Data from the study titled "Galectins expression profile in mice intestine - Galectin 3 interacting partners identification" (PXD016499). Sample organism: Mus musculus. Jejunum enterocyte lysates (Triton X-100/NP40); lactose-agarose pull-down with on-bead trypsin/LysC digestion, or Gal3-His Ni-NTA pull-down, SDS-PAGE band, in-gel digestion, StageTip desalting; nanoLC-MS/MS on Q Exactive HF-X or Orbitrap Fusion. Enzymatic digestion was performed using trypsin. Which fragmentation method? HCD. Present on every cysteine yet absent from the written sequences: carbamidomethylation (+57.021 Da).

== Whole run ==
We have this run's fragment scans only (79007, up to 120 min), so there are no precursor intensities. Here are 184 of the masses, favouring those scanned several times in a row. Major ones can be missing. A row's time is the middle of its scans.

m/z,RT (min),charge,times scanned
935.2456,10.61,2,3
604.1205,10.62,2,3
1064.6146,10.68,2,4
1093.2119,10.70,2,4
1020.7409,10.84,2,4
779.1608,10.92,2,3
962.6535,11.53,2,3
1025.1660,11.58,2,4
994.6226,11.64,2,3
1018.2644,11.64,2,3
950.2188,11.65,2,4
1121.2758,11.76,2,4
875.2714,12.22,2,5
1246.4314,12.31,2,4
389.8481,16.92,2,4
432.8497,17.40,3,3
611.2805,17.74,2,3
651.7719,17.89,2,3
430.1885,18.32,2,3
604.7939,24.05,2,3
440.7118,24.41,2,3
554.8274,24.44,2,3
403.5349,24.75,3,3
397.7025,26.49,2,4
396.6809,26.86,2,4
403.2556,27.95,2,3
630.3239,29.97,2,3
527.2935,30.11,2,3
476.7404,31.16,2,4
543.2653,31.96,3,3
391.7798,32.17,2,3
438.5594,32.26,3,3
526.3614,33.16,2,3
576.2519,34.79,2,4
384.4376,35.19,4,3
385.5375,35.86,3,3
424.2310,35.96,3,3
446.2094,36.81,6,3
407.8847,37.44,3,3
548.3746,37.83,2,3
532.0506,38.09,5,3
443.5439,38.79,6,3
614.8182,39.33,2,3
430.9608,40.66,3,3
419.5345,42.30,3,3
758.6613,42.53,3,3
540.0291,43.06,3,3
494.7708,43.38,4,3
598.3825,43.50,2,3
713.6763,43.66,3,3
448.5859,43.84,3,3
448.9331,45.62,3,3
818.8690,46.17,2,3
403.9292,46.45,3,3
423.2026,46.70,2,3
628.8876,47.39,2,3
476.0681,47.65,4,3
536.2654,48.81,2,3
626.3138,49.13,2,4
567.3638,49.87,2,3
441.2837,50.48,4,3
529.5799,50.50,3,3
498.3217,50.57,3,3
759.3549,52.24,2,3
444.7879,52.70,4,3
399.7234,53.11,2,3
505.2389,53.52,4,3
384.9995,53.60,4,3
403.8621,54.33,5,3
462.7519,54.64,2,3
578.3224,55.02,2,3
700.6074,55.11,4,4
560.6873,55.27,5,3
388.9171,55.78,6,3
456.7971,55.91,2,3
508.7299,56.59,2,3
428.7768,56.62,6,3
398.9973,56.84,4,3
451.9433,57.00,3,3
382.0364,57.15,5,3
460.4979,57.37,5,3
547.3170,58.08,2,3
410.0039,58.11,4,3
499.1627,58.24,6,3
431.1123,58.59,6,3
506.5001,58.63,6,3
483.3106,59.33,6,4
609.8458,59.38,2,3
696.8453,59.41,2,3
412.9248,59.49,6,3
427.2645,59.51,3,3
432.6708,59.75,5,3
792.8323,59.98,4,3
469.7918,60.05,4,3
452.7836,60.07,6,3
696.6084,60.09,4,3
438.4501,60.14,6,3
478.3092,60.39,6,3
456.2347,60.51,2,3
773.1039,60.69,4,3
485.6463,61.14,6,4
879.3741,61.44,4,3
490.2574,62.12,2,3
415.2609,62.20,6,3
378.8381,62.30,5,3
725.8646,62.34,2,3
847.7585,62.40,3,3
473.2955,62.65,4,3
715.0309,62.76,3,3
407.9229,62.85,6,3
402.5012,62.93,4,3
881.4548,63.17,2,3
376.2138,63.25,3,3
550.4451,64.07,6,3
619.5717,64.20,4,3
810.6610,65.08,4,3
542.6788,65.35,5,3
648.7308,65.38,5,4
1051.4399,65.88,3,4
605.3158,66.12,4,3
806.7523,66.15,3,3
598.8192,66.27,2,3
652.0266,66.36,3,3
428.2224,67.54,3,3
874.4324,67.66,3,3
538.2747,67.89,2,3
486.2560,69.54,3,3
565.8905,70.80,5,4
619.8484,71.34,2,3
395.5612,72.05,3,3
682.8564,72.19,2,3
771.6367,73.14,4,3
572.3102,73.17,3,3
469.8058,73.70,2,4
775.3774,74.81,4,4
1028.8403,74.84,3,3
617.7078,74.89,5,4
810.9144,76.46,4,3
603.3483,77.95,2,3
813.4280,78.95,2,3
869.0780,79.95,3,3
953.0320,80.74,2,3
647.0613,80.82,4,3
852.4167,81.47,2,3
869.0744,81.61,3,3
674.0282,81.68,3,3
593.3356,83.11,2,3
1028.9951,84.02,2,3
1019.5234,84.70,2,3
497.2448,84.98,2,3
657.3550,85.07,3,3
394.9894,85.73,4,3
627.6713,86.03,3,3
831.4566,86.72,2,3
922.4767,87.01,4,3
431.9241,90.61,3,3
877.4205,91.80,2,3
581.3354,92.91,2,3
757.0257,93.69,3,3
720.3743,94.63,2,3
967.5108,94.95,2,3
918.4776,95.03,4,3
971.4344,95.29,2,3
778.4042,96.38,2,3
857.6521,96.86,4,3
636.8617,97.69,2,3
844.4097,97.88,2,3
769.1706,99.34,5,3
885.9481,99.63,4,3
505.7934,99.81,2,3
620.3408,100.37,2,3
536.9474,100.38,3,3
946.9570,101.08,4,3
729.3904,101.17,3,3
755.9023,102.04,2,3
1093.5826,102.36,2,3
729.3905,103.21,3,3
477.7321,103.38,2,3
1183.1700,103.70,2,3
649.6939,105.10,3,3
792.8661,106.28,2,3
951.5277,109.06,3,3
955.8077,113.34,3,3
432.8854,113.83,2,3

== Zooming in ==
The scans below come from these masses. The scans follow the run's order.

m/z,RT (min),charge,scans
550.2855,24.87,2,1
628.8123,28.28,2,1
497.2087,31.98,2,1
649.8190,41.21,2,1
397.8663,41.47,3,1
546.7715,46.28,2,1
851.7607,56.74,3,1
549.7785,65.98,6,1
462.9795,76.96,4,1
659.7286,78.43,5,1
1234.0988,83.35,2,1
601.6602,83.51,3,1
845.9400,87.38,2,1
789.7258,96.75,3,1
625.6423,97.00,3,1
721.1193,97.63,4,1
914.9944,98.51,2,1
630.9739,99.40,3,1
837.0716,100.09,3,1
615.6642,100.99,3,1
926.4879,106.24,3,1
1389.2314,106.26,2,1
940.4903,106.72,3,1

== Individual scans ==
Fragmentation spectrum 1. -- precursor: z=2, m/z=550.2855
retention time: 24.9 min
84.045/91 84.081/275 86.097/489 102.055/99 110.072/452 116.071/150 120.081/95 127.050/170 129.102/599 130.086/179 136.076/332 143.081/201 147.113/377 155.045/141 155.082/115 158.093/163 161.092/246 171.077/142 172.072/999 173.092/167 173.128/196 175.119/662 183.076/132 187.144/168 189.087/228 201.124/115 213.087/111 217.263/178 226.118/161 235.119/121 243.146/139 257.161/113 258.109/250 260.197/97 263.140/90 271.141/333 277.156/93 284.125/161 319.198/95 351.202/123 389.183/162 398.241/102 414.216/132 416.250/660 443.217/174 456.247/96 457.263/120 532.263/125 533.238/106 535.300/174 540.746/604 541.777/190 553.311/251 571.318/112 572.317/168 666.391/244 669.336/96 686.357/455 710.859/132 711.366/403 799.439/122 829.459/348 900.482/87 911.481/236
Peaks accounted for:
| m/z | ion |
|---|---|
| 84.08 | imm K-NH3 |
| 86.10 | imm L/I |
| 120.08 | imm F |
| 129.10 | y(1)-H2O |
| 130.09 | y(1)-NH3 |
| 147.11 | y(1) |
| 161.09 | a(2) |
| 171.08 | b(2)-H2O |
| 189.09 | b(2) |
| 258.11 | b(3)-H2O |
| 456.25 | y(8)++ |
| 541.78 | prec-NH3++ |
| 711.37 | y(6) |
| 911.48 | y(8) |
Top hit: STSISSFKDK (prob. 0.90)
Another precursor seems to contribute: GNVYIHPTAK, 2+, precursor 550.30. Ions: b(2) 172.07, b(3) 271.14, y(3) 319.20, y(4) 416.25, y(5) 553.31, y(6) 666.39, y(7) 829.46

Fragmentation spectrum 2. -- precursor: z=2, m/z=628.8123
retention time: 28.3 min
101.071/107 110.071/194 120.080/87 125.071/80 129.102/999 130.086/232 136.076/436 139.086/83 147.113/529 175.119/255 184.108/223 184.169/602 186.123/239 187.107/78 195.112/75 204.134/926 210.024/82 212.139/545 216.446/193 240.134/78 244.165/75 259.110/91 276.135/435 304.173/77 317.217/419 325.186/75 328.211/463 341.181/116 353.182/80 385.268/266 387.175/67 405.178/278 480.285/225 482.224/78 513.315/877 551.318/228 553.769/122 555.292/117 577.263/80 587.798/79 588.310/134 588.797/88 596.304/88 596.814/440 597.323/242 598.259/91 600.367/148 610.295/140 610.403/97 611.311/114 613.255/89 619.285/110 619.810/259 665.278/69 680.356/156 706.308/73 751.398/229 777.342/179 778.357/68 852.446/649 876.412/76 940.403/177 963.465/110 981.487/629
Peaks accounted for:
| m/z | ion |
|---|---|
| 129.10 | y(1)-H2O |
| 130.09 | y(1)-NH3 |
| 136.08 | imm Y |
| 147.11 | y(1) |
| 186.12 | y(2)-H2O |
| 187.11 | y(2)-NH3 |
| 204.13 | y(2) |
| 212.14 | b(2)-CH4SO |
| 259.11 | b(2)-NH3 |
| 276.14 | b(2) |
| 317.22 | y(3) |
| 341.18 | b(3)-CH4SO |
| 405.18 | b(3) |
| 480.29 | y(4) |
| 551.32 | y(5) |
| 555.29 | y(10)++ |
| 577.26 | b(5) |
| 596.81 | prec-CH4SO++ |
| 619.81 | prec-H2O++ |
| 680.36 | y(6) |
| 706.31 | b(6) |
| 751.40 | y(7) |
| 777.34 | b(7) |
| 852.45 | y(8) |
| 876.41 | b(8)-CH4SO |
| 940.40 | b(8) |
| 963.47 | y(9)-H2O |
| 981.49 | y(9) |
Top hit: M[Oxidation]KETAEAYLGK (prob. 0.99)

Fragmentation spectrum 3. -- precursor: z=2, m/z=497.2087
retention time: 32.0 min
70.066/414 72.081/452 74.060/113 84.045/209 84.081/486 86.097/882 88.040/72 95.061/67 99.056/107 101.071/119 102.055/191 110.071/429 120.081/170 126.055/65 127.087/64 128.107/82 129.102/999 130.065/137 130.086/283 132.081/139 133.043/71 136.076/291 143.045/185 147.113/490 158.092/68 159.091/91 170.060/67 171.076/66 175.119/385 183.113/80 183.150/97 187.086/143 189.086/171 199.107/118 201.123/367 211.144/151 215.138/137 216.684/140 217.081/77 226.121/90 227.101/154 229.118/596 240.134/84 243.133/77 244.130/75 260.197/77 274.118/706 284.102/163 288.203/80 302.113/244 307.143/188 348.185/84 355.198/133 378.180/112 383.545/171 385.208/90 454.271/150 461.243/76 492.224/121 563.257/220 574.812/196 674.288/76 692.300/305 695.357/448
Peaks accounted for:
| m/z | ion |
|---|---|
| 84.05 | imm E-H2O |
| 84.08 | imm K-NH3 |
| 88.04 | a(1) |
| 102.06 | imm E |
| 129.10 | y(1)-H2O |
| 130.09 | y(1)-NH3 |
| 133.04 | imm C(cam) |
| 147.11 | y(1) |
| 159.09 | imm W |
| 274.12 | a(2) |
| 284.10 | b(2)-H2O |
| 302.11 | b(2) |
| 307.14 | y(2) |
| 378.18 | y(3) |
| 492.22 | y(4) |
| 563.26 | y(5) |
| 674.29 | y(6)-H2O |
| 692.30 | y(6) |
Top hit: DWEANACK (prob. 0.99)

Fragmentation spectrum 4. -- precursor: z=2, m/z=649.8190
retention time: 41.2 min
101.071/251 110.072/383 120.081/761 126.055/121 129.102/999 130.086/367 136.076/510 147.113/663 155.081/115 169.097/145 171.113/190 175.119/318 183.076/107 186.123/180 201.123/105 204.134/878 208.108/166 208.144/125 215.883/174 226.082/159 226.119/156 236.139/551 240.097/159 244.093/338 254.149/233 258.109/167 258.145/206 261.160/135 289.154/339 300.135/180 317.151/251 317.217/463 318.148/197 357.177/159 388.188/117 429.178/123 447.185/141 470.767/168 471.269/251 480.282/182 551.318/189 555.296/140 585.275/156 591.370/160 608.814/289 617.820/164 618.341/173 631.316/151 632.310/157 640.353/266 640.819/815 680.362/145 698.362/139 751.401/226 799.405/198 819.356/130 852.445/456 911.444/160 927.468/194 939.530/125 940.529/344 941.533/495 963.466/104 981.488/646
Relative to scan 2, the neutral mass is about 42.01 Da heavier. Recurring here: scan 2's y(3), y(4), y(5), y(6), y(7), y(8), y(9) and y(10)++. Shifted by that mass: that scan's b(2) to 318.15, b(7) to 819.36.
Peaks accounted for:
| m/z | ion |
|---|---|
| 129.10 | y(1)-H2O |
| 130.09 | y(1)-NH3 |
| 136.08 | imm Y |
| 147.11 | y(1) |
| 186.12 | y(2)-H2O |
| 204.13 | y(2) |
| 254.15 | b(2)-CH4SO |
| 300.14 | b(2)-H2O |
| 317.22 | y(3) |
| 318.15 | b(2) |
| 429.18 | b(3)-H2O |
| 480.28 | y(4) |
| 551.32 | y(5) |
| 555.30 | y(10)++ |
| 617.82 | prec-CH4SO++ |
| 640.82 | prec-H2O++ |
| 680.36 | y(6) |
| 751.40 | y(7) |
| 819.36 | b(7) |
| 852.45 | y(8) |
| 981.49 | y(9) |
Top hit: [Acetyl]-M[Oxidation]KETAEAYLGK (prob. 0.90)

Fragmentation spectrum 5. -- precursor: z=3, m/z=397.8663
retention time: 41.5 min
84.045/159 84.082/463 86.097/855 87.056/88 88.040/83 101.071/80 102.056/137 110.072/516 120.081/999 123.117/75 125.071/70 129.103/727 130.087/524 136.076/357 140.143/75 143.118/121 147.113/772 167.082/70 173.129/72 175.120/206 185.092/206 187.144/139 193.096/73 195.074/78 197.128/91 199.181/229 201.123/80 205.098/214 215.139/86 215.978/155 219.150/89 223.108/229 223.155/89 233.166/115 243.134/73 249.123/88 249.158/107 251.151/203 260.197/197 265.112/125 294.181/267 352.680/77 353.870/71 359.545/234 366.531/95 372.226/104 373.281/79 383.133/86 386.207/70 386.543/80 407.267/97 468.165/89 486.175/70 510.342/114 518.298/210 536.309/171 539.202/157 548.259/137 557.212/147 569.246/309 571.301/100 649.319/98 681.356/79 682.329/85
Peaks accounted for:
| m/z | ion |
|---|---|
| 84.05 | imm E-H2O |
| 84.08 | imm K-NH3 |
| 86.10 | imm L/I |
| 102.06 | imm E |
| 110.07 | imm H |
| 120.08 | imm F |
| 129.10 | y(1)-H2O |
| 130.09 | y(1)-NH3 |
| 147.11 | y(1) |
| 215.14 | int(EL-CO) |
| 243.13 | int(EL) |
| 294.18 | y(2) |
| 407.27 | y(3) |
| 468.17 | b(4)-H2O |
| 486.18 | b(4) |
| 518.30 | y(4)-H2O |
| 536.31 | y(4) |
| 539.20 | b(5)-H2O |
| 557.21 | b(5) |
Top hit: SCHTAVELFK (prob. 0.99)

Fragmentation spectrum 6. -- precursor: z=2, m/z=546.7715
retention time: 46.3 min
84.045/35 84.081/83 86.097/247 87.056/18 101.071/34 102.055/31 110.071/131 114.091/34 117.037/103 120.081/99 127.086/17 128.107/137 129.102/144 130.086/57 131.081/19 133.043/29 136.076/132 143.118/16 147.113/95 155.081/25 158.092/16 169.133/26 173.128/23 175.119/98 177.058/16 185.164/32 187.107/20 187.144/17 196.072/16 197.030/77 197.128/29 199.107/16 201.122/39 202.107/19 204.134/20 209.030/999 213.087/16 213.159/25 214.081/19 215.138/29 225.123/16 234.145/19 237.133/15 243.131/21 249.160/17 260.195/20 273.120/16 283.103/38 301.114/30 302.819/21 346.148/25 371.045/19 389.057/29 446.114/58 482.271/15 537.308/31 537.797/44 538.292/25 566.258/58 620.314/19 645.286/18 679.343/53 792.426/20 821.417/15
Peaks accounted for:
| m/z | ion |
|---|---|
| 84.08 | imm K-NH3 |
| 86.10 | imm L/I |
| 87.06 | imm N |
| 129.10 | y(1)-H2O |
| 130.09 | y(1)-NH3 |
| 133.04 | imm C(cam) |
| 147.11 | y(1) |
| 196.07 | b(2)-H2O |
| 214.08 | b(2) |
| 234.15 | y(2) |
| 273.12 | a(3) |
| 283.10 | b(3)-H2O |
| 301.11 | b(3) |
| 566.26 | y(5) |
| 679.34 | y(6) |
| 792.43 | y(7) |
Top hit: [Acetyl]-NGSLICTASK (prob. 0.70)

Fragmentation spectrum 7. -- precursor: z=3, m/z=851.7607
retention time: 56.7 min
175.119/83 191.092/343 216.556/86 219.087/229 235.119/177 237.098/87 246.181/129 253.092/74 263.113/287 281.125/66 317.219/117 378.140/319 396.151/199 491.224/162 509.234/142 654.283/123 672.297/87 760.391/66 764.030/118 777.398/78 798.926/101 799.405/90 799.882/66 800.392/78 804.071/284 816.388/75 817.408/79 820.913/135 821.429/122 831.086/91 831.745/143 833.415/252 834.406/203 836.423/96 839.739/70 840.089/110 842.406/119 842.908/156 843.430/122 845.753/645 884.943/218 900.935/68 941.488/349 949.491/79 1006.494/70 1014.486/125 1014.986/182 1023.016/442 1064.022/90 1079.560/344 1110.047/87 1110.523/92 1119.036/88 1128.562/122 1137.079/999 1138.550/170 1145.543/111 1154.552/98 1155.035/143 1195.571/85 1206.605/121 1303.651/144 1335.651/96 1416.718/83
Peaks accounted for:
| m/z | ion |
|---|---|
| 246.18 | y(2) |
| 253.09 | int(HD) |
| 263.11 | b(2)-H2O |
| 281.13 | b(2) |
| 317.22 | y(3) |
| 378.14 | b(3)-H2O |
| 396.15 | b(3) |
| 491.22 | b(4)-H2O |
| 509.23 | b(4) |
| 654.28 | b(5)-H2O |
| 672.30 | b(5) |
| 777.40 | y(13)++ |
| 804.07 | y(20)+++ |
| 820.91 | y(14)++ |
| 845.75 | prec-H2O+++ |
| 884.94 | y(15)++ |
| 941.49 | y(16)++ |
| 1023.02 | y(17)++ |
| 1079.56 | y(18)++ |
| 1110.52 | b(18)-NH3++ |
| 1119.04 | b(18)++ |
| 1128.56 | y(19)-NH3++ |
| 1137.08 | y(19)++ |
| 1145.54 | b(19)-H2O++ |
| 1154.55 | b(19)++ |
| 1195.57 | b(20)-NH3++ |
| 1303.65 | y(11) |
| 1416.72 | y(12) |
Top hit: [Acetyl]-THDLYIQSHISENREEIEAVK (prob. 0.85)

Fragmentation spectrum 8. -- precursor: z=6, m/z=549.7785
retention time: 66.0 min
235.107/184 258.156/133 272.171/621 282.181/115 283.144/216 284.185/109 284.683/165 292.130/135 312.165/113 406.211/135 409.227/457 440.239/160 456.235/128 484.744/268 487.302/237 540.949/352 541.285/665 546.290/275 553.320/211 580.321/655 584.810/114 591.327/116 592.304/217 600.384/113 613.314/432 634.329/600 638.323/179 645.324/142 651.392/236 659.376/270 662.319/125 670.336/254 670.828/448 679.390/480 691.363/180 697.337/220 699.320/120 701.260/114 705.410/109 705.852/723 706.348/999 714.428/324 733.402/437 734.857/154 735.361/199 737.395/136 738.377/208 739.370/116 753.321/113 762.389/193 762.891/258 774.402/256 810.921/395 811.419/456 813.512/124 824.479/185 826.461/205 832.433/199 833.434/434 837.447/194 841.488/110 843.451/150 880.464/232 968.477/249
Peaks accounted for:
| m/z | ion |
|---|---|
| 580.32 | y(10)-H2O++ |
| 634.33 | y(5) |
| 968.48 | b(9) |
Top hit: DELGPVPLM[Oxidation]LSGGFGGICLWLAVYPVDCIK as its M+1 isotope (prob. 0.30)

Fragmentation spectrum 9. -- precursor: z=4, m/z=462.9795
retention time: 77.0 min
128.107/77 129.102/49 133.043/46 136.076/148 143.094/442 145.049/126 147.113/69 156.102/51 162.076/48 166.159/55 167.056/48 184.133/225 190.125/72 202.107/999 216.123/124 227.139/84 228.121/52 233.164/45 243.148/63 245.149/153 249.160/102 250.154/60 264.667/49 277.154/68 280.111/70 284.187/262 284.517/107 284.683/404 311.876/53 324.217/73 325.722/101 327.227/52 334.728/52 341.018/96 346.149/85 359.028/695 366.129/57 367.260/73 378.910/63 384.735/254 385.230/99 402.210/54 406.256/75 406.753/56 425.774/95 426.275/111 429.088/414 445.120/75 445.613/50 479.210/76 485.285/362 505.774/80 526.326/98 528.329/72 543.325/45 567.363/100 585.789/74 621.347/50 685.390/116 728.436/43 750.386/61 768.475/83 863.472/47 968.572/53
Peaks accounted for:
| m/z | ion |
|---|---|
| 129.10 | y(1)-H2O |
| 133.04 | imm C(cam) |
| 136.08 | imm Y |
| 147.11 | y(1) |
| 249.16 | a(2) |
| 277.15 | b(2) |
| 479.21 | b(4) |
| 505.77 | y(8)++ |
| 585.79 | y(9)++ |
| 621.35 | y(5) |
| 750.39 | y(6) |
| 863.47 | y(7) |
Top hit: IYSDVTCFLEHVTHK (prob. 0.90)

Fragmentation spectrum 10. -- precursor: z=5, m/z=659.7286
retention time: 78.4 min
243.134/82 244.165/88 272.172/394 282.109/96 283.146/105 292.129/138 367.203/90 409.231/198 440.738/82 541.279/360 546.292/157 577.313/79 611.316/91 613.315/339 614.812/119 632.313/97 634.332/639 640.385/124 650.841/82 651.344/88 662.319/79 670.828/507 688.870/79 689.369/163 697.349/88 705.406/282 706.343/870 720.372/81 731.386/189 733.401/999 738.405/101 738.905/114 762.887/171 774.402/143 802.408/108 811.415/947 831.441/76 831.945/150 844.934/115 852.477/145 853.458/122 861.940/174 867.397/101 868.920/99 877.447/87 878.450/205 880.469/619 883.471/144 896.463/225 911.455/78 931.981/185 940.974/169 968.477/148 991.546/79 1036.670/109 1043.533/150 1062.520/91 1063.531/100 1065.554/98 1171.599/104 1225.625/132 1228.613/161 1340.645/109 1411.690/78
Peaks accounted for:
| m/z | ion |
|---|---|
| 611.32 | b(6) |
| 634.33 | y(5) |
| 731.39 | y(6) |
| 738.91 | y(12)++ |
| 968.48 | b(9) |
| 1225.63 | b(12) |
| 1411.69 | b(14)-H2O |
Top hit: DELGPVPLM[Oxidation]LSGGFGGICLWLAVYPVDCIK as its M+2 isotope (prob. 0.40)

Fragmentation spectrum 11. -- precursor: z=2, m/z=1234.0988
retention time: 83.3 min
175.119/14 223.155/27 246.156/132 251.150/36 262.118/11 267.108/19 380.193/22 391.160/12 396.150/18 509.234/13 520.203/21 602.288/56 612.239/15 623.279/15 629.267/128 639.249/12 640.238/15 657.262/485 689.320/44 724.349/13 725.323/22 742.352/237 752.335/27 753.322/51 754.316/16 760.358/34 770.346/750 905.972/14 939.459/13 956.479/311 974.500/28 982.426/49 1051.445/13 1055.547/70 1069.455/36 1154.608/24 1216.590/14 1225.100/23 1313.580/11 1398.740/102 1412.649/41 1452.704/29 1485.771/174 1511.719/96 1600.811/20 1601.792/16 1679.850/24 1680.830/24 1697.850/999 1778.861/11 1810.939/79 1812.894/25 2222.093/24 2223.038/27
Peaks accounted for:
| m/z | ion |
|---|---|
| 175.12 | y(1) |
| 223.16 | int(HI-CO) |
| 246.16 | y(2) |
| 251.15 | int(HI) |
| 262.12 | b(2) |
| 267.11 | int(EH) |
| 380.19 | int(EHI) |
| 391.16 | b(3) |
| 396.15 | int(EEH) |
| 509.23 | int(EEHI) |
| 520.20 | b(4) |
| 602.29 | y(6) |
| 629.27 | a(5) |
| 639.25 | b(5)-H2O |
| 640.24 | b(5)-NH3 |
| 657.26 | b(5) |
| 689.32 | y(7) |
| 742.35 | y(8)-H2O |
| 752.34 | b(6)-H2O |
| 753.32 | b(6)-NH3 |
| 760.36 | y(8) |
| 770.35 | b(6) |
| 905.97 | y(18)++ |
| 939.46 | y(10)-NH3 |
| 956.48 | y(10) |
| 974.50 | y(19)++ |
| 982.43 | b(8) |
| 1051.45 | b(9)-H2O |
| 1055.55 | y(11) |
| 1069.46 | b(9) |
| 1154.61 | y(12) |
| 1225.10 | prec-H2O++ |
| 1313.58 | b(11) |
| 1398.74 | y(14) |
| 1412.65 | b(12) |
| 1485.77 | y(15) |
| 1511.72 | b(13) |
| 1679.85 | y(17)-H2O |
| 1680.83 | y(17)-NH3 |
| 1697.85 | y(17) |
| 1778.86 | b(16) |
| 1810.94 | y(18) |
Top hit: FNEEHIPDSPFVVPVASPSGDAR (prob. 0.99)

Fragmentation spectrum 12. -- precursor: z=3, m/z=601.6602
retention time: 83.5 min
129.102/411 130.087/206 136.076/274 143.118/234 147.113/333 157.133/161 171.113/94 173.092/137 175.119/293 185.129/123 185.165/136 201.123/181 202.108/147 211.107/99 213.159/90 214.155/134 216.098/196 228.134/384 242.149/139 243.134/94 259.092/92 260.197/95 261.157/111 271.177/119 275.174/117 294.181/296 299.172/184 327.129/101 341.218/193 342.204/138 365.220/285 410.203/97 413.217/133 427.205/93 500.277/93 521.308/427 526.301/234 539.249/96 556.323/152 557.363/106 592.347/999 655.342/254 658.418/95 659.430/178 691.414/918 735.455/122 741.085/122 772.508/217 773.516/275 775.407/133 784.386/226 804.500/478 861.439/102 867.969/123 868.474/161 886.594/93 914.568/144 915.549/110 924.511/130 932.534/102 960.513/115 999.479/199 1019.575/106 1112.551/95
Peaks accounted for:
| m/z | ion |
|---|---|
| 129.10 | y(1)-H2O |
| 130.09 | y(1)-NH3 |
| 143.12 | int(VA-CO) |
| 147.11 | y(1) |
| 157.13 | int(AL-CO) |
| 171.11 | int(VA) |
| 185.13 | int(AL) |
| 185.17 | int(LV-CO) |
| 211.11 | b(2)-NH3 |
| 213.16 | int(LV) |
| 214.16 | int(QL-CO) |
| 216.10 | int(SQ) |
| 228.13 | b(2) |
| 242.15 | int(QL) |
| 243.13 | int(LE) |
| 259.09 | int(EE) |
| 261.16 | y(5)++ |
| 294.18 | y(2) |
| 299.17 | int(GGAL) |
| 341.22 | int(QLV) |
| 365.22 | y(3) |
| 413.22 | b(5) |
| 521.31 | y(5) |
| 526.30 | b(6) |
| 592.35 | y(6) |
| 655.34 | b(7) |
| 691.41 | y(7) |
| 784.39 | b(8) |
| 804.50 | y(8) |
| 999.48 | b(10) |
| 1112.55 | b(11) |
Top hit: VQGGALEESQLVAGVAFK (prob. 0.99)

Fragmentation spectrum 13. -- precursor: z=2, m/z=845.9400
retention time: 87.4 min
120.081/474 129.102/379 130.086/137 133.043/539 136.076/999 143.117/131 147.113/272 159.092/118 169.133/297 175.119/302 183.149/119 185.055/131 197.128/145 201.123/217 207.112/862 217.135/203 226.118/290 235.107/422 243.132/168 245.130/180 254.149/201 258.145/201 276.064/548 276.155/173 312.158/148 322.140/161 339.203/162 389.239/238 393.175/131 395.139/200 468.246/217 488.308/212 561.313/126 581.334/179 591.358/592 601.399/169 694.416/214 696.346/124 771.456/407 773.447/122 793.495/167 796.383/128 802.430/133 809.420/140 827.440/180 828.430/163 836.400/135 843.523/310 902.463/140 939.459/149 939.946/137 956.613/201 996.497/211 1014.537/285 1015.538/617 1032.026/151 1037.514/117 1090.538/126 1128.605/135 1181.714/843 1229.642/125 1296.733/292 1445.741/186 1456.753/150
Peaks accounted for:
| m/z | ion |
|---|---|
| 129.10 | y(1)-H2O |
| 130.09 | y(1)-NH3 |
| 133.04 | imm C(cam) |
| 136.08 | imm Y |
| 147.11 | y(1) |
| 207.11 | a(2) |
| 235.11 | b(2) |
| 258.15 | y(2)-H2O |
| 276.16 | y(2) |
| 339.20 | int(PQI) |
| 389.24 | y(3) |
| 395.14 | b(3) |
| 468.25 | int(PQIE) |
| 488.31 | y(4) |
| 591.36 | y(10)++ |
| 601.40 | y(5) |
| 694.42 | int(PQIEII) |
| 843.52 | y(7) |
| 956.61 | y(8) |
| 1181.71 | y(10) |
| 1296.73 | y(11) |
| 1456.75 | y(12) |
Top hit: AYCDPQIEIIVIEK (prob. 0.99)

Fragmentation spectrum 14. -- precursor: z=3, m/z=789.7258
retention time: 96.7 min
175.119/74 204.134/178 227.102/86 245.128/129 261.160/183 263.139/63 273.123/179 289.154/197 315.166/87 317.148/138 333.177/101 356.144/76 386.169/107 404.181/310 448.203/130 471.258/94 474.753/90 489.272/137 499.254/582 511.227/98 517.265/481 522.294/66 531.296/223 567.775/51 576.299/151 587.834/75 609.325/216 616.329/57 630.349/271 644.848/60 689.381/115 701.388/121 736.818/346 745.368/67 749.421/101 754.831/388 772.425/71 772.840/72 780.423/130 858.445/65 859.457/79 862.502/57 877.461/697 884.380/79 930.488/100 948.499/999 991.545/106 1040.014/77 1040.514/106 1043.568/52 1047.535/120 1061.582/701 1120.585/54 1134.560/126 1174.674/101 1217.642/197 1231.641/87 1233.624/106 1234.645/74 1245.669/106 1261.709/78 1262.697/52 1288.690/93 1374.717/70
Peaks accounted for:
| m/z | ion |
|---|---|
| 261.16 | a(2) |
| 289.15 | b(2) |
| 511.23 | b(8)++ |
| 522.29 | y(4) |
| 567.78 | b(9)++ |
| 884.38 | b(7) |
| 1040.01 | y(18)++ |
| 1040.51 | y(18)++ isotope |
| 1047.54 | y(9) |
| 1134.56 | y(10) |
| 1233.62 | b(10) |
Top hit: [Acetyl]-FVHSENQHLVSPEALDFLDK (prob. 0.35)

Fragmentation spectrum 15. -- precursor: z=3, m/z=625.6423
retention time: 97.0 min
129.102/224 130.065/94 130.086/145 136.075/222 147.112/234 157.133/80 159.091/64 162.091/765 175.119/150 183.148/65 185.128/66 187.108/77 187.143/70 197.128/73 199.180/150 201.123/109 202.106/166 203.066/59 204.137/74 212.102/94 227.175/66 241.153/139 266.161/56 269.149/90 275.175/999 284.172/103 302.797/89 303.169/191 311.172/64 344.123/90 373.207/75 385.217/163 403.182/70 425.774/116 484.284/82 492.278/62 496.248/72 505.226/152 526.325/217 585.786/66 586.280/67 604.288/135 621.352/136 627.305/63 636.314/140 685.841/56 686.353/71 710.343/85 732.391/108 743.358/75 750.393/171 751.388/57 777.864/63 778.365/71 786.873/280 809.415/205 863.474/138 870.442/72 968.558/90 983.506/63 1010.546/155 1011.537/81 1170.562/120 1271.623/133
Against scan 9, this peptide measures about 26.02 Da heavier. The peaks in common include scan 9's y(1), y(5), y(6), y(7) and y(9)++. Moved by the same mass: scan 9's b(2) to 303.17, b(4) to 505.23.
Peaks accounted for:
| m/z | ion |
|---|---|
| 129.10 | y(1)-H2O |
| 130.09 | y(1)-NH3 |
| 136.08 | imm Y |
| 147.11 | y(1) |
| 201.12 | int(VT) |
| 203.07 | int(SD) |
| 266.16 | y(2)-H2O |
| 275.18 | a(2) |
| 284.17 | y(2) |
| 303.17 | b(2) |
| 311.17 | y(5)++ |
| 385.22 | y(3) |
| 403.18 | int(SDVT) |
| 484.28 | y(4) |
| 505.23 | b(4) |
| 585.79 | y(9)++ |
| 586.28 | b(5)-H2O |
| 604.29 | b(5) |
| 621.35 | y(5) |
| 627.31 | y(10)-H2O++ |
| 636.31 | y(10)++ |
| 685.84 | y(11)++ |
| 732.39 | y(6)-H2O |
| 743.36 | y(12)++ |
| 750.39 | y(6) |
| 777.86 | y(13)-H2O++ |
| 778.37 | y(13)-NH3++ |
| 786.87 | y(13)++ |
| 863.47 | y(7) |
| 1010.55 | y(8) |
| 1170.56 | y(9) |
| 1271.62 | y(10) |
Top hit: [Delta:H(2)C(2)]-IYSDVTCFLEHVTHK (prob. 0.80)

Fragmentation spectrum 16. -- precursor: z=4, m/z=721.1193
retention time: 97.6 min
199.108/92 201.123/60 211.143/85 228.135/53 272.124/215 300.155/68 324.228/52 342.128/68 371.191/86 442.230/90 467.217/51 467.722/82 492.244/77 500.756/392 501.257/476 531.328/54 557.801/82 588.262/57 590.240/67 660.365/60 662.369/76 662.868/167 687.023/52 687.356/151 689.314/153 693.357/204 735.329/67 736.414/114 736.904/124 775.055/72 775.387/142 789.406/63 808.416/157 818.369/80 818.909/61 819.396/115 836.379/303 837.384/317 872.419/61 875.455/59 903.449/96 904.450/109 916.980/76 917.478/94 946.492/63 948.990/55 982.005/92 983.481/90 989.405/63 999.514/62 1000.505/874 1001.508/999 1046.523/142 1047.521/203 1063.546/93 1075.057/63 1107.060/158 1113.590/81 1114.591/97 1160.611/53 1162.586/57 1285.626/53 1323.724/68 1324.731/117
Peaks accounted for:
| m/z | ion |
|---|---|
| 272.12 | b(3) |
| 371.19 | b(4) |
| 442.23 | b(5) |
| 693.36 | y(5) |
| 818.91 | y(13)++ |
| 875.46 | y(14)++ |
| 948.99 | y(15)++ |
| 999.51 | y(16)++ |
| 1063.55 | y(18)++ |
| 1075.06 | y(19)-CH4SO++ |
| 1107.06 | y(19)++ |
| 1285.63 | y(10) |
Top hit: AAEVAVQSGATFITHLFNAM[Oxidation]LPFHHR (prob. 0.90)

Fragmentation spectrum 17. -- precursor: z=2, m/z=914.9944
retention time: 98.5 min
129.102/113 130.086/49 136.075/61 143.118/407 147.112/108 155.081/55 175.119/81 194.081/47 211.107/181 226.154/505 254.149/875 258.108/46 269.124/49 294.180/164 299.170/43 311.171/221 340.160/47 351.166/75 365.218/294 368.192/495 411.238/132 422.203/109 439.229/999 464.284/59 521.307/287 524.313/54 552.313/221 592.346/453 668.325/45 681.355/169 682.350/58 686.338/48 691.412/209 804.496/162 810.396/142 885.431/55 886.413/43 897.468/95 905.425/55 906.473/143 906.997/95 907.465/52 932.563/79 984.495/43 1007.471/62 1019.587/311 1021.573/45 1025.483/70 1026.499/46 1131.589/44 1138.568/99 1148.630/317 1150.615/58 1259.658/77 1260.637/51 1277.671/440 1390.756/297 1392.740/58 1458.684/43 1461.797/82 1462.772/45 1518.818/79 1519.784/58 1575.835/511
Against scan 12, this peptide measures about 26.02 Da heavier. Recurring here: that scan's y(1), y(2), y(3), y(5), y(6), y(7) and y(8). Shifted by that mass: that scan's b(2) to 254.15, b(5) to 439.23, b(6) to 552.31, b(7) to 681.36, b(8) to 810.40.
Peaks accounted for:
| m/z | ion |
|---|---|
| 129.10 | y(1)-H2O |
| 130.09 | y(1)-NH3 |
| 147.11 | y(1) |
| 226.15 | a(2) |
| 254.15 | b(2) |
| 294.18 | y(2) |
| 299.17 | int(GGAL) |
| 311.17 | b(3) |
| 351.17 | b(4)-NH3 |
| 365.22 | y(3) |
| 368.19 | b(4) |
| 411.24 | a(5) |
| 422.20 | b(5)-NH3 |
| 439.23 | b(5) |
| 464.28 | y(4) |
| 521.31 | y(5) |
| 552.31 | b(6) |
| 592.35 | y(6) |
| 681.36 | b(7) |
| 691.41 | y(7) |
| 804.50 | y(8) |
| 810.40 | b(8) |
| 906.47 | prec-NH3++ |
| 932.56 | y(9) |
| 1007.47 | b(10)-H2O |
| 1019.59 | y(10) |
| 1025.48 | b(10) |
| 1138.57 | b(11) |
| 1148.63 | y(11) |
| 1259.66 | y(12)-H2O |
| 1260.64 | y(12)-NH3 |
| 1277.67 | y(12) |
| 1390.76 | y(13) |
| 1461.80 | y(14) |
| 1518.82 | y(15) |
| 1575.84 | y(16) |
Top hit: [Delta:H(2)C(2)]-VQGGALEESQLVAGVAFK (prob. 0.85)

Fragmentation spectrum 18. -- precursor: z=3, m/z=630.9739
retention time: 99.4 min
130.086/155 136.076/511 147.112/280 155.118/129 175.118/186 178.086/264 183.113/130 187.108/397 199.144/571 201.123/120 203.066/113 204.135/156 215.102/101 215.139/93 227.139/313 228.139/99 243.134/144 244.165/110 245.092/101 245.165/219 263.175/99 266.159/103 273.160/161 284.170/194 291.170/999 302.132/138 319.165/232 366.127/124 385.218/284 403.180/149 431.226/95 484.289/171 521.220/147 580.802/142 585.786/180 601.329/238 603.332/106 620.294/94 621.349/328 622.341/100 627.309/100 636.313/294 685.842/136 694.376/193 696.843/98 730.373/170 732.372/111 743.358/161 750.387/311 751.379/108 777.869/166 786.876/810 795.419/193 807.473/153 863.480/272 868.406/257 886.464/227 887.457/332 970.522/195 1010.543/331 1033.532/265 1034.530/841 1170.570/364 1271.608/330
Relative to scan 9, the neutral mass is about 42.01 Da heavier. Recurring here: scan 9's y(1), y(5), y(6), y(7) and y(9)++. Shifted by that mass: that scan's b(2) to 319.17, b(4) to 521.22.
Peaks accounted for:
| m/z | ion |
|---|---|
| 130.09 | y(1)-NH3 |
| 136.08 | imm Y |
| 147.11 | y(1) |
| 183.11 | int(VT-H2O) |
| 187.11 | int(DV-CO) |
| 201.12 | int(VT) |
| 203.07 | int(SD) |
| 215.10 | int(DV) |
| 215.14 | int(LE-CO) |
| 243.13 | int(LE) |
| 266.16 | y(2)-H2O |
| 284.17 | y(2) |
| 291.17 | a(2) |
| 302.13 | int(SDV) |
| 319.17 | b(2) |
| 366.13 | int(YSD) |
| 385.22 | y(3) |
| 403.18 | int(SDVT) |
| 484.29 | y(4) |
| 521.22 | b(4) |
| 585.79 | y(9)++ |
| 603.33 | y(5)-H2O |
| 620.29 | b(5) |
| 621.35 | y(5) |
| 627.31 | y(10)-H2O++ |
| 636.31 | y(10)++ |
| 685.84 | y(11)++ |
| 732.37 | y(6)-H2O |
| 743.36 | y(12)++ |
| 750.39 | y(6) |
| 777.87 | y(13)-H2O++ |
| 786.88 | y(13)++ |
| 863.48 | y(7) |
| 868.41 | y(14)++ |
| 1010.54 | y(8) |
| 1170.57 | y(9) |
| 1271.61 | y(10) |
Top hit: [Acetyl]-IYSDVTCFLEHVTHK (prob. 0.85)

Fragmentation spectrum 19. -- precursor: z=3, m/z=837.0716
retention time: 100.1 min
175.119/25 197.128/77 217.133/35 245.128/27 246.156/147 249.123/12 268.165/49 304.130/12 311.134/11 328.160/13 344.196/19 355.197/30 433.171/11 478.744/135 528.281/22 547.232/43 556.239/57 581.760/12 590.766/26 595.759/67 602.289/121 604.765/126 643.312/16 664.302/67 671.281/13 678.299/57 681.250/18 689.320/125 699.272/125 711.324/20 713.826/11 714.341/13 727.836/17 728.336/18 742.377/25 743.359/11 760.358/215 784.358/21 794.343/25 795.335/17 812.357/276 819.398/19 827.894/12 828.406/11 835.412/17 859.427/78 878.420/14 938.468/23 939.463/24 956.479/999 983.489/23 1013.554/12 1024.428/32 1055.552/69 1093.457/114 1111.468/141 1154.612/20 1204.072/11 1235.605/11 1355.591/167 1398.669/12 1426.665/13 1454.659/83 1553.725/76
Relative to scan 11, this peptide measures about 42.01 Da heavier. Recurring here: scan 11's y(1), y(2), y(6), y(7), y(8), y(10), y(11) and y(12). Shifted by that mass: scan 11's b(2) to 304.13, b(3) to 433.17, b(5) to 699.27, b(6) to 812.36, b(8) to 1024.43.
Peaks accounted for:
| m/z | ion |
|---|---|
| 175.12 | y(1) |
| 197.13 | int(VP) |
| 217.13 | int(PF-CO) |
| 245.13 | int(PF) |
| 246.16 | y(2) |
| 268.17 | int(PVA) |
| 304.13 | b(2) |
| 344.20 | int(PFV) |
| 355.20 | int(PVAS) |
| 433.17 | b(3) |
| 478.74 | y(10)++ |
| 528.28 | y(11)++ |
| 547.23 | b(9)-H2O++ |
| 556.24 | b(9)++ |
| 595.76 | b(10)-H2O++ |
| 602.29 | y(6) |
| 604.77 | b(10)++ |
| 643.31 | int(PDSPFV) |
| 671.28 | a(5) |
| 678.30 | b(11)++ |
| 689.32 | y(7) |
| 699.27 | b(5) |
| 727.84 | b(12)++ |
| 728.34 | b(12)++ isotope |
| 760.36 | y(8) |
| 784.36 | a(6) |
| 794.34 | b(6)-H2O |
| 795.34 | b(6)-NH3 |
| 812.36 | b(6) |
| 859.43 | y(9) |
| 938.47 | y(10)-H2O |
| 956.48 | y(10) |
| 1024.43 | b(8) |
| 1055.55 | y(11) |
| 1093.46 | b(9)-H2O |
| 1111.47 | b(9) |
| 1154.61 | y(12) |
| 1355.59 | b(11) |
| 1426.67 | a(12) |
| 1454.66 | b(12) |
| 1553.73 | b(13) |
Top hit: [Acetyl]-FNEEHIPDSPFVVPVASPSGDAR (prob. 0.75)

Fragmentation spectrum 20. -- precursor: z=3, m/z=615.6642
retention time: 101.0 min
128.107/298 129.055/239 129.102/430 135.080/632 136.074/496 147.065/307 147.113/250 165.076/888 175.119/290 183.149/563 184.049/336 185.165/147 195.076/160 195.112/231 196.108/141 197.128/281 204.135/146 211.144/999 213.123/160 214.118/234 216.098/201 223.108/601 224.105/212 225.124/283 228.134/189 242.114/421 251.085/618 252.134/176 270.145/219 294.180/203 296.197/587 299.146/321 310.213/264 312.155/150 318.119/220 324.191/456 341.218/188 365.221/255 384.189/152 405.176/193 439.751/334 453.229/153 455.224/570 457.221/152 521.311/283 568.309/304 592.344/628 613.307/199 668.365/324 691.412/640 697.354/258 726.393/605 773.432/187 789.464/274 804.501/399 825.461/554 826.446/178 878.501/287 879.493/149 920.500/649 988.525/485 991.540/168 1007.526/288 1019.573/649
Compared with scan 12, the neutral mass is about 42.01 Da heavier. The peaks in common include that scan's y(1), y(2), y(3), y(5), y(6), y(7) and y(8). Shifted by that mass: scan 12's b(2) to 270.15, b(5) to 455.22, b(6) to 568.31, b(7) to 697.35.
Peaks accounted for:
| m/z | ion |
|---|---|
| 129.10 | y(1)-H2O |
| 147.11 | y(1) |
| 228.13 | int(VAG) |
| 252.13 | b(2)-H2O |
| 270.15 | b(2) |
| 294.18 | y(2) |
| 341.22 | int(QLV) |
| 365.22 | y(3) |
| 384.19 | b(4) |
| 455.22 | b(5) |
| 521.31 | y(5) |
| 568.31 | b(6) |
| 592.34 | y(6) |
| 691.41 | y(7) |
| 697.35 | b(7) |
| 804.50 | y(8) |
| 1019.57 | y(10) |
Top hit: [Acetyl]-VQGGALEESQLVAGVAFK (prob. 0.85)

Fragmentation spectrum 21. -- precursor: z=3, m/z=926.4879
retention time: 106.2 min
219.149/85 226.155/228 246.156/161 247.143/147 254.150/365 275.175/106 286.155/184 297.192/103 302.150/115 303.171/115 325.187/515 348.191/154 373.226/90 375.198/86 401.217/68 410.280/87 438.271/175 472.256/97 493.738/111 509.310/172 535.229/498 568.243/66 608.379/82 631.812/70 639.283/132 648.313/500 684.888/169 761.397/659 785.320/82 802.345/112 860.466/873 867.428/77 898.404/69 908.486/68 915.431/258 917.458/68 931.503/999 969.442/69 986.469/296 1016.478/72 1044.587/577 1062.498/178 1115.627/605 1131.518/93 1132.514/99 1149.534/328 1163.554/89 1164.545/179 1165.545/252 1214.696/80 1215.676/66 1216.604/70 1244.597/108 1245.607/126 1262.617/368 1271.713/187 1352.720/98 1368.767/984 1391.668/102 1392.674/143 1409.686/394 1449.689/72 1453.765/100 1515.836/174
Peaks accounted for:
| m/z | ion |
|---|---|
| 219.15 | a(2) |
| 246.16 | y(2) |
| 247.14 | b(2) |
| 254.15 | int(PGV) |
| 302.15 | int(FPG) |
| 325.19 | int(PGVA) |
| 348.19 | b(3) |
| 375.20 | y(3) |
| 401.22 | int(FPGV) |
| 438.27 | int(PGVAL) |
| 509.31 | int(PGVALA) |
| 535.23 | y(4) |
| 648.31 | y(5) |
| 684.89 | y(13)++ |
| 761.40 | y(6) |
| 860.47 | y(7) |
| 898.40 | b(9)-NH3 |
| 915.43 | b(9) |
| 931.50 | y(8) |
| 969.44 | b(10)-NH3 |
| 986.47 | b(10) |
| 1044.59 | y(9) |
| 1115.63 | y(10) |
| 1131.52 | b(11)-H2O |
| 1132.51 | b(11)-NH3 |
| 1149.53 | b(11) |
| 1214.70 | y(11) |
| 1244.60 | b(12)-H2O |
| 1245.61 | b(12)-H2O isotope |
| 1262.62 | b(12) |
| 1271.71 | y(12) |
| 1368.77 | y(13) |
| 1391.67 | b(13)-H2O |
| 1392.67 | b(13)-H2O isotope |
| 1409.69 | b(13) |
| 1515.84 | y(14) |
Top hit: VFTPGQGNNAYIFPGVALAVILCEAR (prob. 0.99)

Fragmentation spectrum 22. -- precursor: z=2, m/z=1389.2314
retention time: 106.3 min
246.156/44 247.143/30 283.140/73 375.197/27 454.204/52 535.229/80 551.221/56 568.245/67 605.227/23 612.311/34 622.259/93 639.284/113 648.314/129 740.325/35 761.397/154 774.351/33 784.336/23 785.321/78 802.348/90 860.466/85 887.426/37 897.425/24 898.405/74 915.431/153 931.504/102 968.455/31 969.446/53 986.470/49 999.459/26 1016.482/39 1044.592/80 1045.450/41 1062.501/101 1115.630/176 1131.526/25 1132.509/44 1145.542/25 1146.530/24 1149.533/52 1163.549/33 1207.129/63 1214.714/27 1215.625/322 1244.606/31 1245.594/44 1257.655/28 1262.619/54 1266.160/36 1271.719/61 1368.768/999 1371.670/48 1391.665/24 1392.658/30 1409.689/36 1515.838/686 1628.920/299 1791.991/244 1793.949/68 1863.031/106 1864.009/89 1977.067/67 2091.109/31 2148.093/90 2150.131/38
Same neutral mass as scan 21, in a different charge state and at about the same time. The peaks in common include that scan's y(6), y(7), y(8), y(9), y(10), y(12), y(13) and y(14).
Peaks accounted for:
| m/z | ion |
|---|---|
| 246.16 | y(2) |
| 247.14 | b(2) |
| 283.14 | int(PGQ) |
| 375.20 | y(3) |
| 454.20 | int(PGQGN) |
| 535.23 | y(4) |
| 568.25 | int(PGQGNN) |
| 612.31 | b(6)-H2O |
| 648.31 | y(5) |
| 761.40 | y(6) |
| 860.47 | y(7) |
| 897.43 | b(9)-H2O |
| 898.41 | b(9)-NH3 |
| 915.43 | b(9) |
| 931.50 | y(8) |
| 968.46 | b(10)-H2O |
| 969.45 | b(10)-NH3 |
| 986.47 | b(10) |
| 1044.59 | y(9) |
| 1115.63 | y(10) |
| 1131.53 | b(11)-H2O |
| 1132.51 | b(11)-NH3 |
| 1149.53 | b(11) |
| 1207.13 | y(23)-NH3++ |
| 1215.63 | y(23)++ |
| 1244.61 | b(12)-H2O |
| 1245.59 | b(12)-NH3 |
| 1257.66 | y(24)-NH3++ |
| 1262.62 | b(12) |
| 1266.16 | y(24)++ |
| 1271.72 | y(12) |
| 1368.77 | y(13) |
| 1391.67 | b(13)-H2O |
| 1392.66 | b(13)-NH3 |
| 1409.69 | b(13) |
| 1515.84 | y(14) |
| 1628.92 | y(15) |
| 1791.99 | y(16) |
| 1863.03 | y(17) |
| 1977.07 | y(18) |
| 2091.11 | y(19) |
Top hit: VFTPGQGNNAYIFPGVALAVILCEAR (prob. 0.99)

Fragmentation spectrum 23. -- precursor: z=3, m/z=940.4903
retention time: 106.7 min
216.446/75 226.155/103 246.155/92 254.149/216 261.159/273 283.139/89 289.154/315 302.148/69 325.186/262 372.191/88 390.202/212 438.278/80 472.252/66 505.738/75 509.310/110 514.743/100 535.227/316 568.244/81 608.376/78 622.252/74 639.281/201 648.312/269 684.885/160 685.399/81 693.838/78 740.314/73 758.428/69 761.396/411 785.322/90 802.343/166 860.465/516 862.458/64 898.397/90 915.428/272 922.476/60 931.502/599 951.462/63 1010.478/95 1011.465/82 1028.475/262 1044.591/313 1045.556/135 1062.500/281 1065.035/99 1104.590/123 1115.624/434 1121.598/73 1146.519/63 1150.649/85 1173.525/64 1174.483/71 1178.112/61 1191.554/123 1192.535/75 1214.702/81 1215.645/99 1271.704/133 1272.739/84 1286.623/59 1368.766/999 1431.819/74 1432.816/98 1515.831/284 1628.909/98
Relative to scan 22, this peptide measures about 42.00 Da heavier. Recurring here: scan 22's y(7), y(8), y(9), y(10), y(12), y(13), y(14) and y(15). Shifted by that mass: scan 22's b(10) to 1028.48.
Peaks accounted for:
| m/z | ion |
|---|---|
| 246.16 | y(2) |
| 254.15 | int(PGV) |
| 261.16 | a(2) |
| 283.14 | int(PGQ) |
| 289.15 | b(2) |
| 302.15 | int(FPG) |
| 325.19 | int(PGVA) |
| 372.19 | b(3)-H2O |
| 390.20 | b(3) |
| 509.31 | int(PGVALA) |
| 535.23 | y(4) |
| 568.24 | int(PGQGNN) |
| 648.31 | y(5) |
| 684.89 | y(13)++ |
| 758.43 | y(14)++ |
| 761.40 | y(6) |
| 860.47 | y(7) |
| 931.50 | y(8) |
| 1028.48 | b(10) |
| 1044.59 | y(9) |
| 1115.62 | y(10) |
| 1173.53 | b(11)-H2O |
| 1214.70 | y(11) |
| 1271.70 | y(12) |
| 1286.62 | b(12)-H2O |
| 1368.77 | y(13) |
| 1515.83 | y(14) |
| 1628.91 | y(15) |
Top hit: [Acetyl]-VFTPGQGNNAYIFPGVALAVILCEAR (prob. 0.65)

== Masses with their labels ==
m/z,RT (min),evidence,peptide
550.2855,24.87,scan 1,STSISSFKDK
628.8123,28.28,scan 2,M[Oxidation]KETAEAYLGK
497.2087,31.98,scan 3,DWEANACK
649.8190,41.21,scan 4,[Acetyl]-M[Oxidation]KETAEAYLGK
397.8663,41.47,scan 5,SCHTAVELFK
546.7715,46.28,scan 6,[Acetyl]-NGSLICTASK (uncertain)
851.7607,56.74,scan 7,[Acetyl]-THDLYIQSHISENREEIEAVK
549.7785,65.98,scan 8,DELGPVPLM[Oxidation]LSGGFGGICLWLAVYPVDCIK as its M+1 isotope (only a guess)
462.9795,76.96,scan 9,IYSDVTCFLEHVTHK
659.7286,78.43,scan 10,DELGPVPLM[Oxidation]LSGGFGGICLWLAVYPVDCIK as its M+2 isotope (only a guess)
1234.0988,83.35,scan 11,FNEEHIPDSPFVVPVASPSGDAR
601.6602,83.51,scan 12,VQGGALEESQLVAGVAFK
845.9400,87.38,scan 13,AYCDPQIEIIVIEK
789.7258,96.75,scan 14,[Acetyl]-FVHSENQHLVSPEALDFLDK (only a guess)
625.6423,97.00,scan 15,[Delta:H(2)C(2)]-IYSDVTCFLEHVTHK (uncertain)
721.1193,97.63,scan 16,AAEVAVQSGATFITHLFNAM[Oxidation]LPFHHR
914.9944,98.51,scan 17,[Delta:H(2)C(2)]-VQGGALEESQLVAGVAFK
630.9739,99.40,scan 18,[Acetyl]-IYSDVTCFLEHVTHK
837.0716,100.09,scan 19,[Acetyl]-FNEEHIPDSPFVVPVASPSGDAR (uncertain)
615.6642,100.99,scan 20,[Acetyl]-VQGGALEESQLVAGVAFK
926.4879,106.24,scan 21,VFTPGQGNNAYIFPGVALAVILCEAR
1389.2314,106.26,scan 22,VFTPGQGNNAYIFPGVALAVILCEAR
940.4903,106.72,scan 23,[Acetyl]-VFTPGQGNNAYIFPGVALAVILCEAR (uncertain)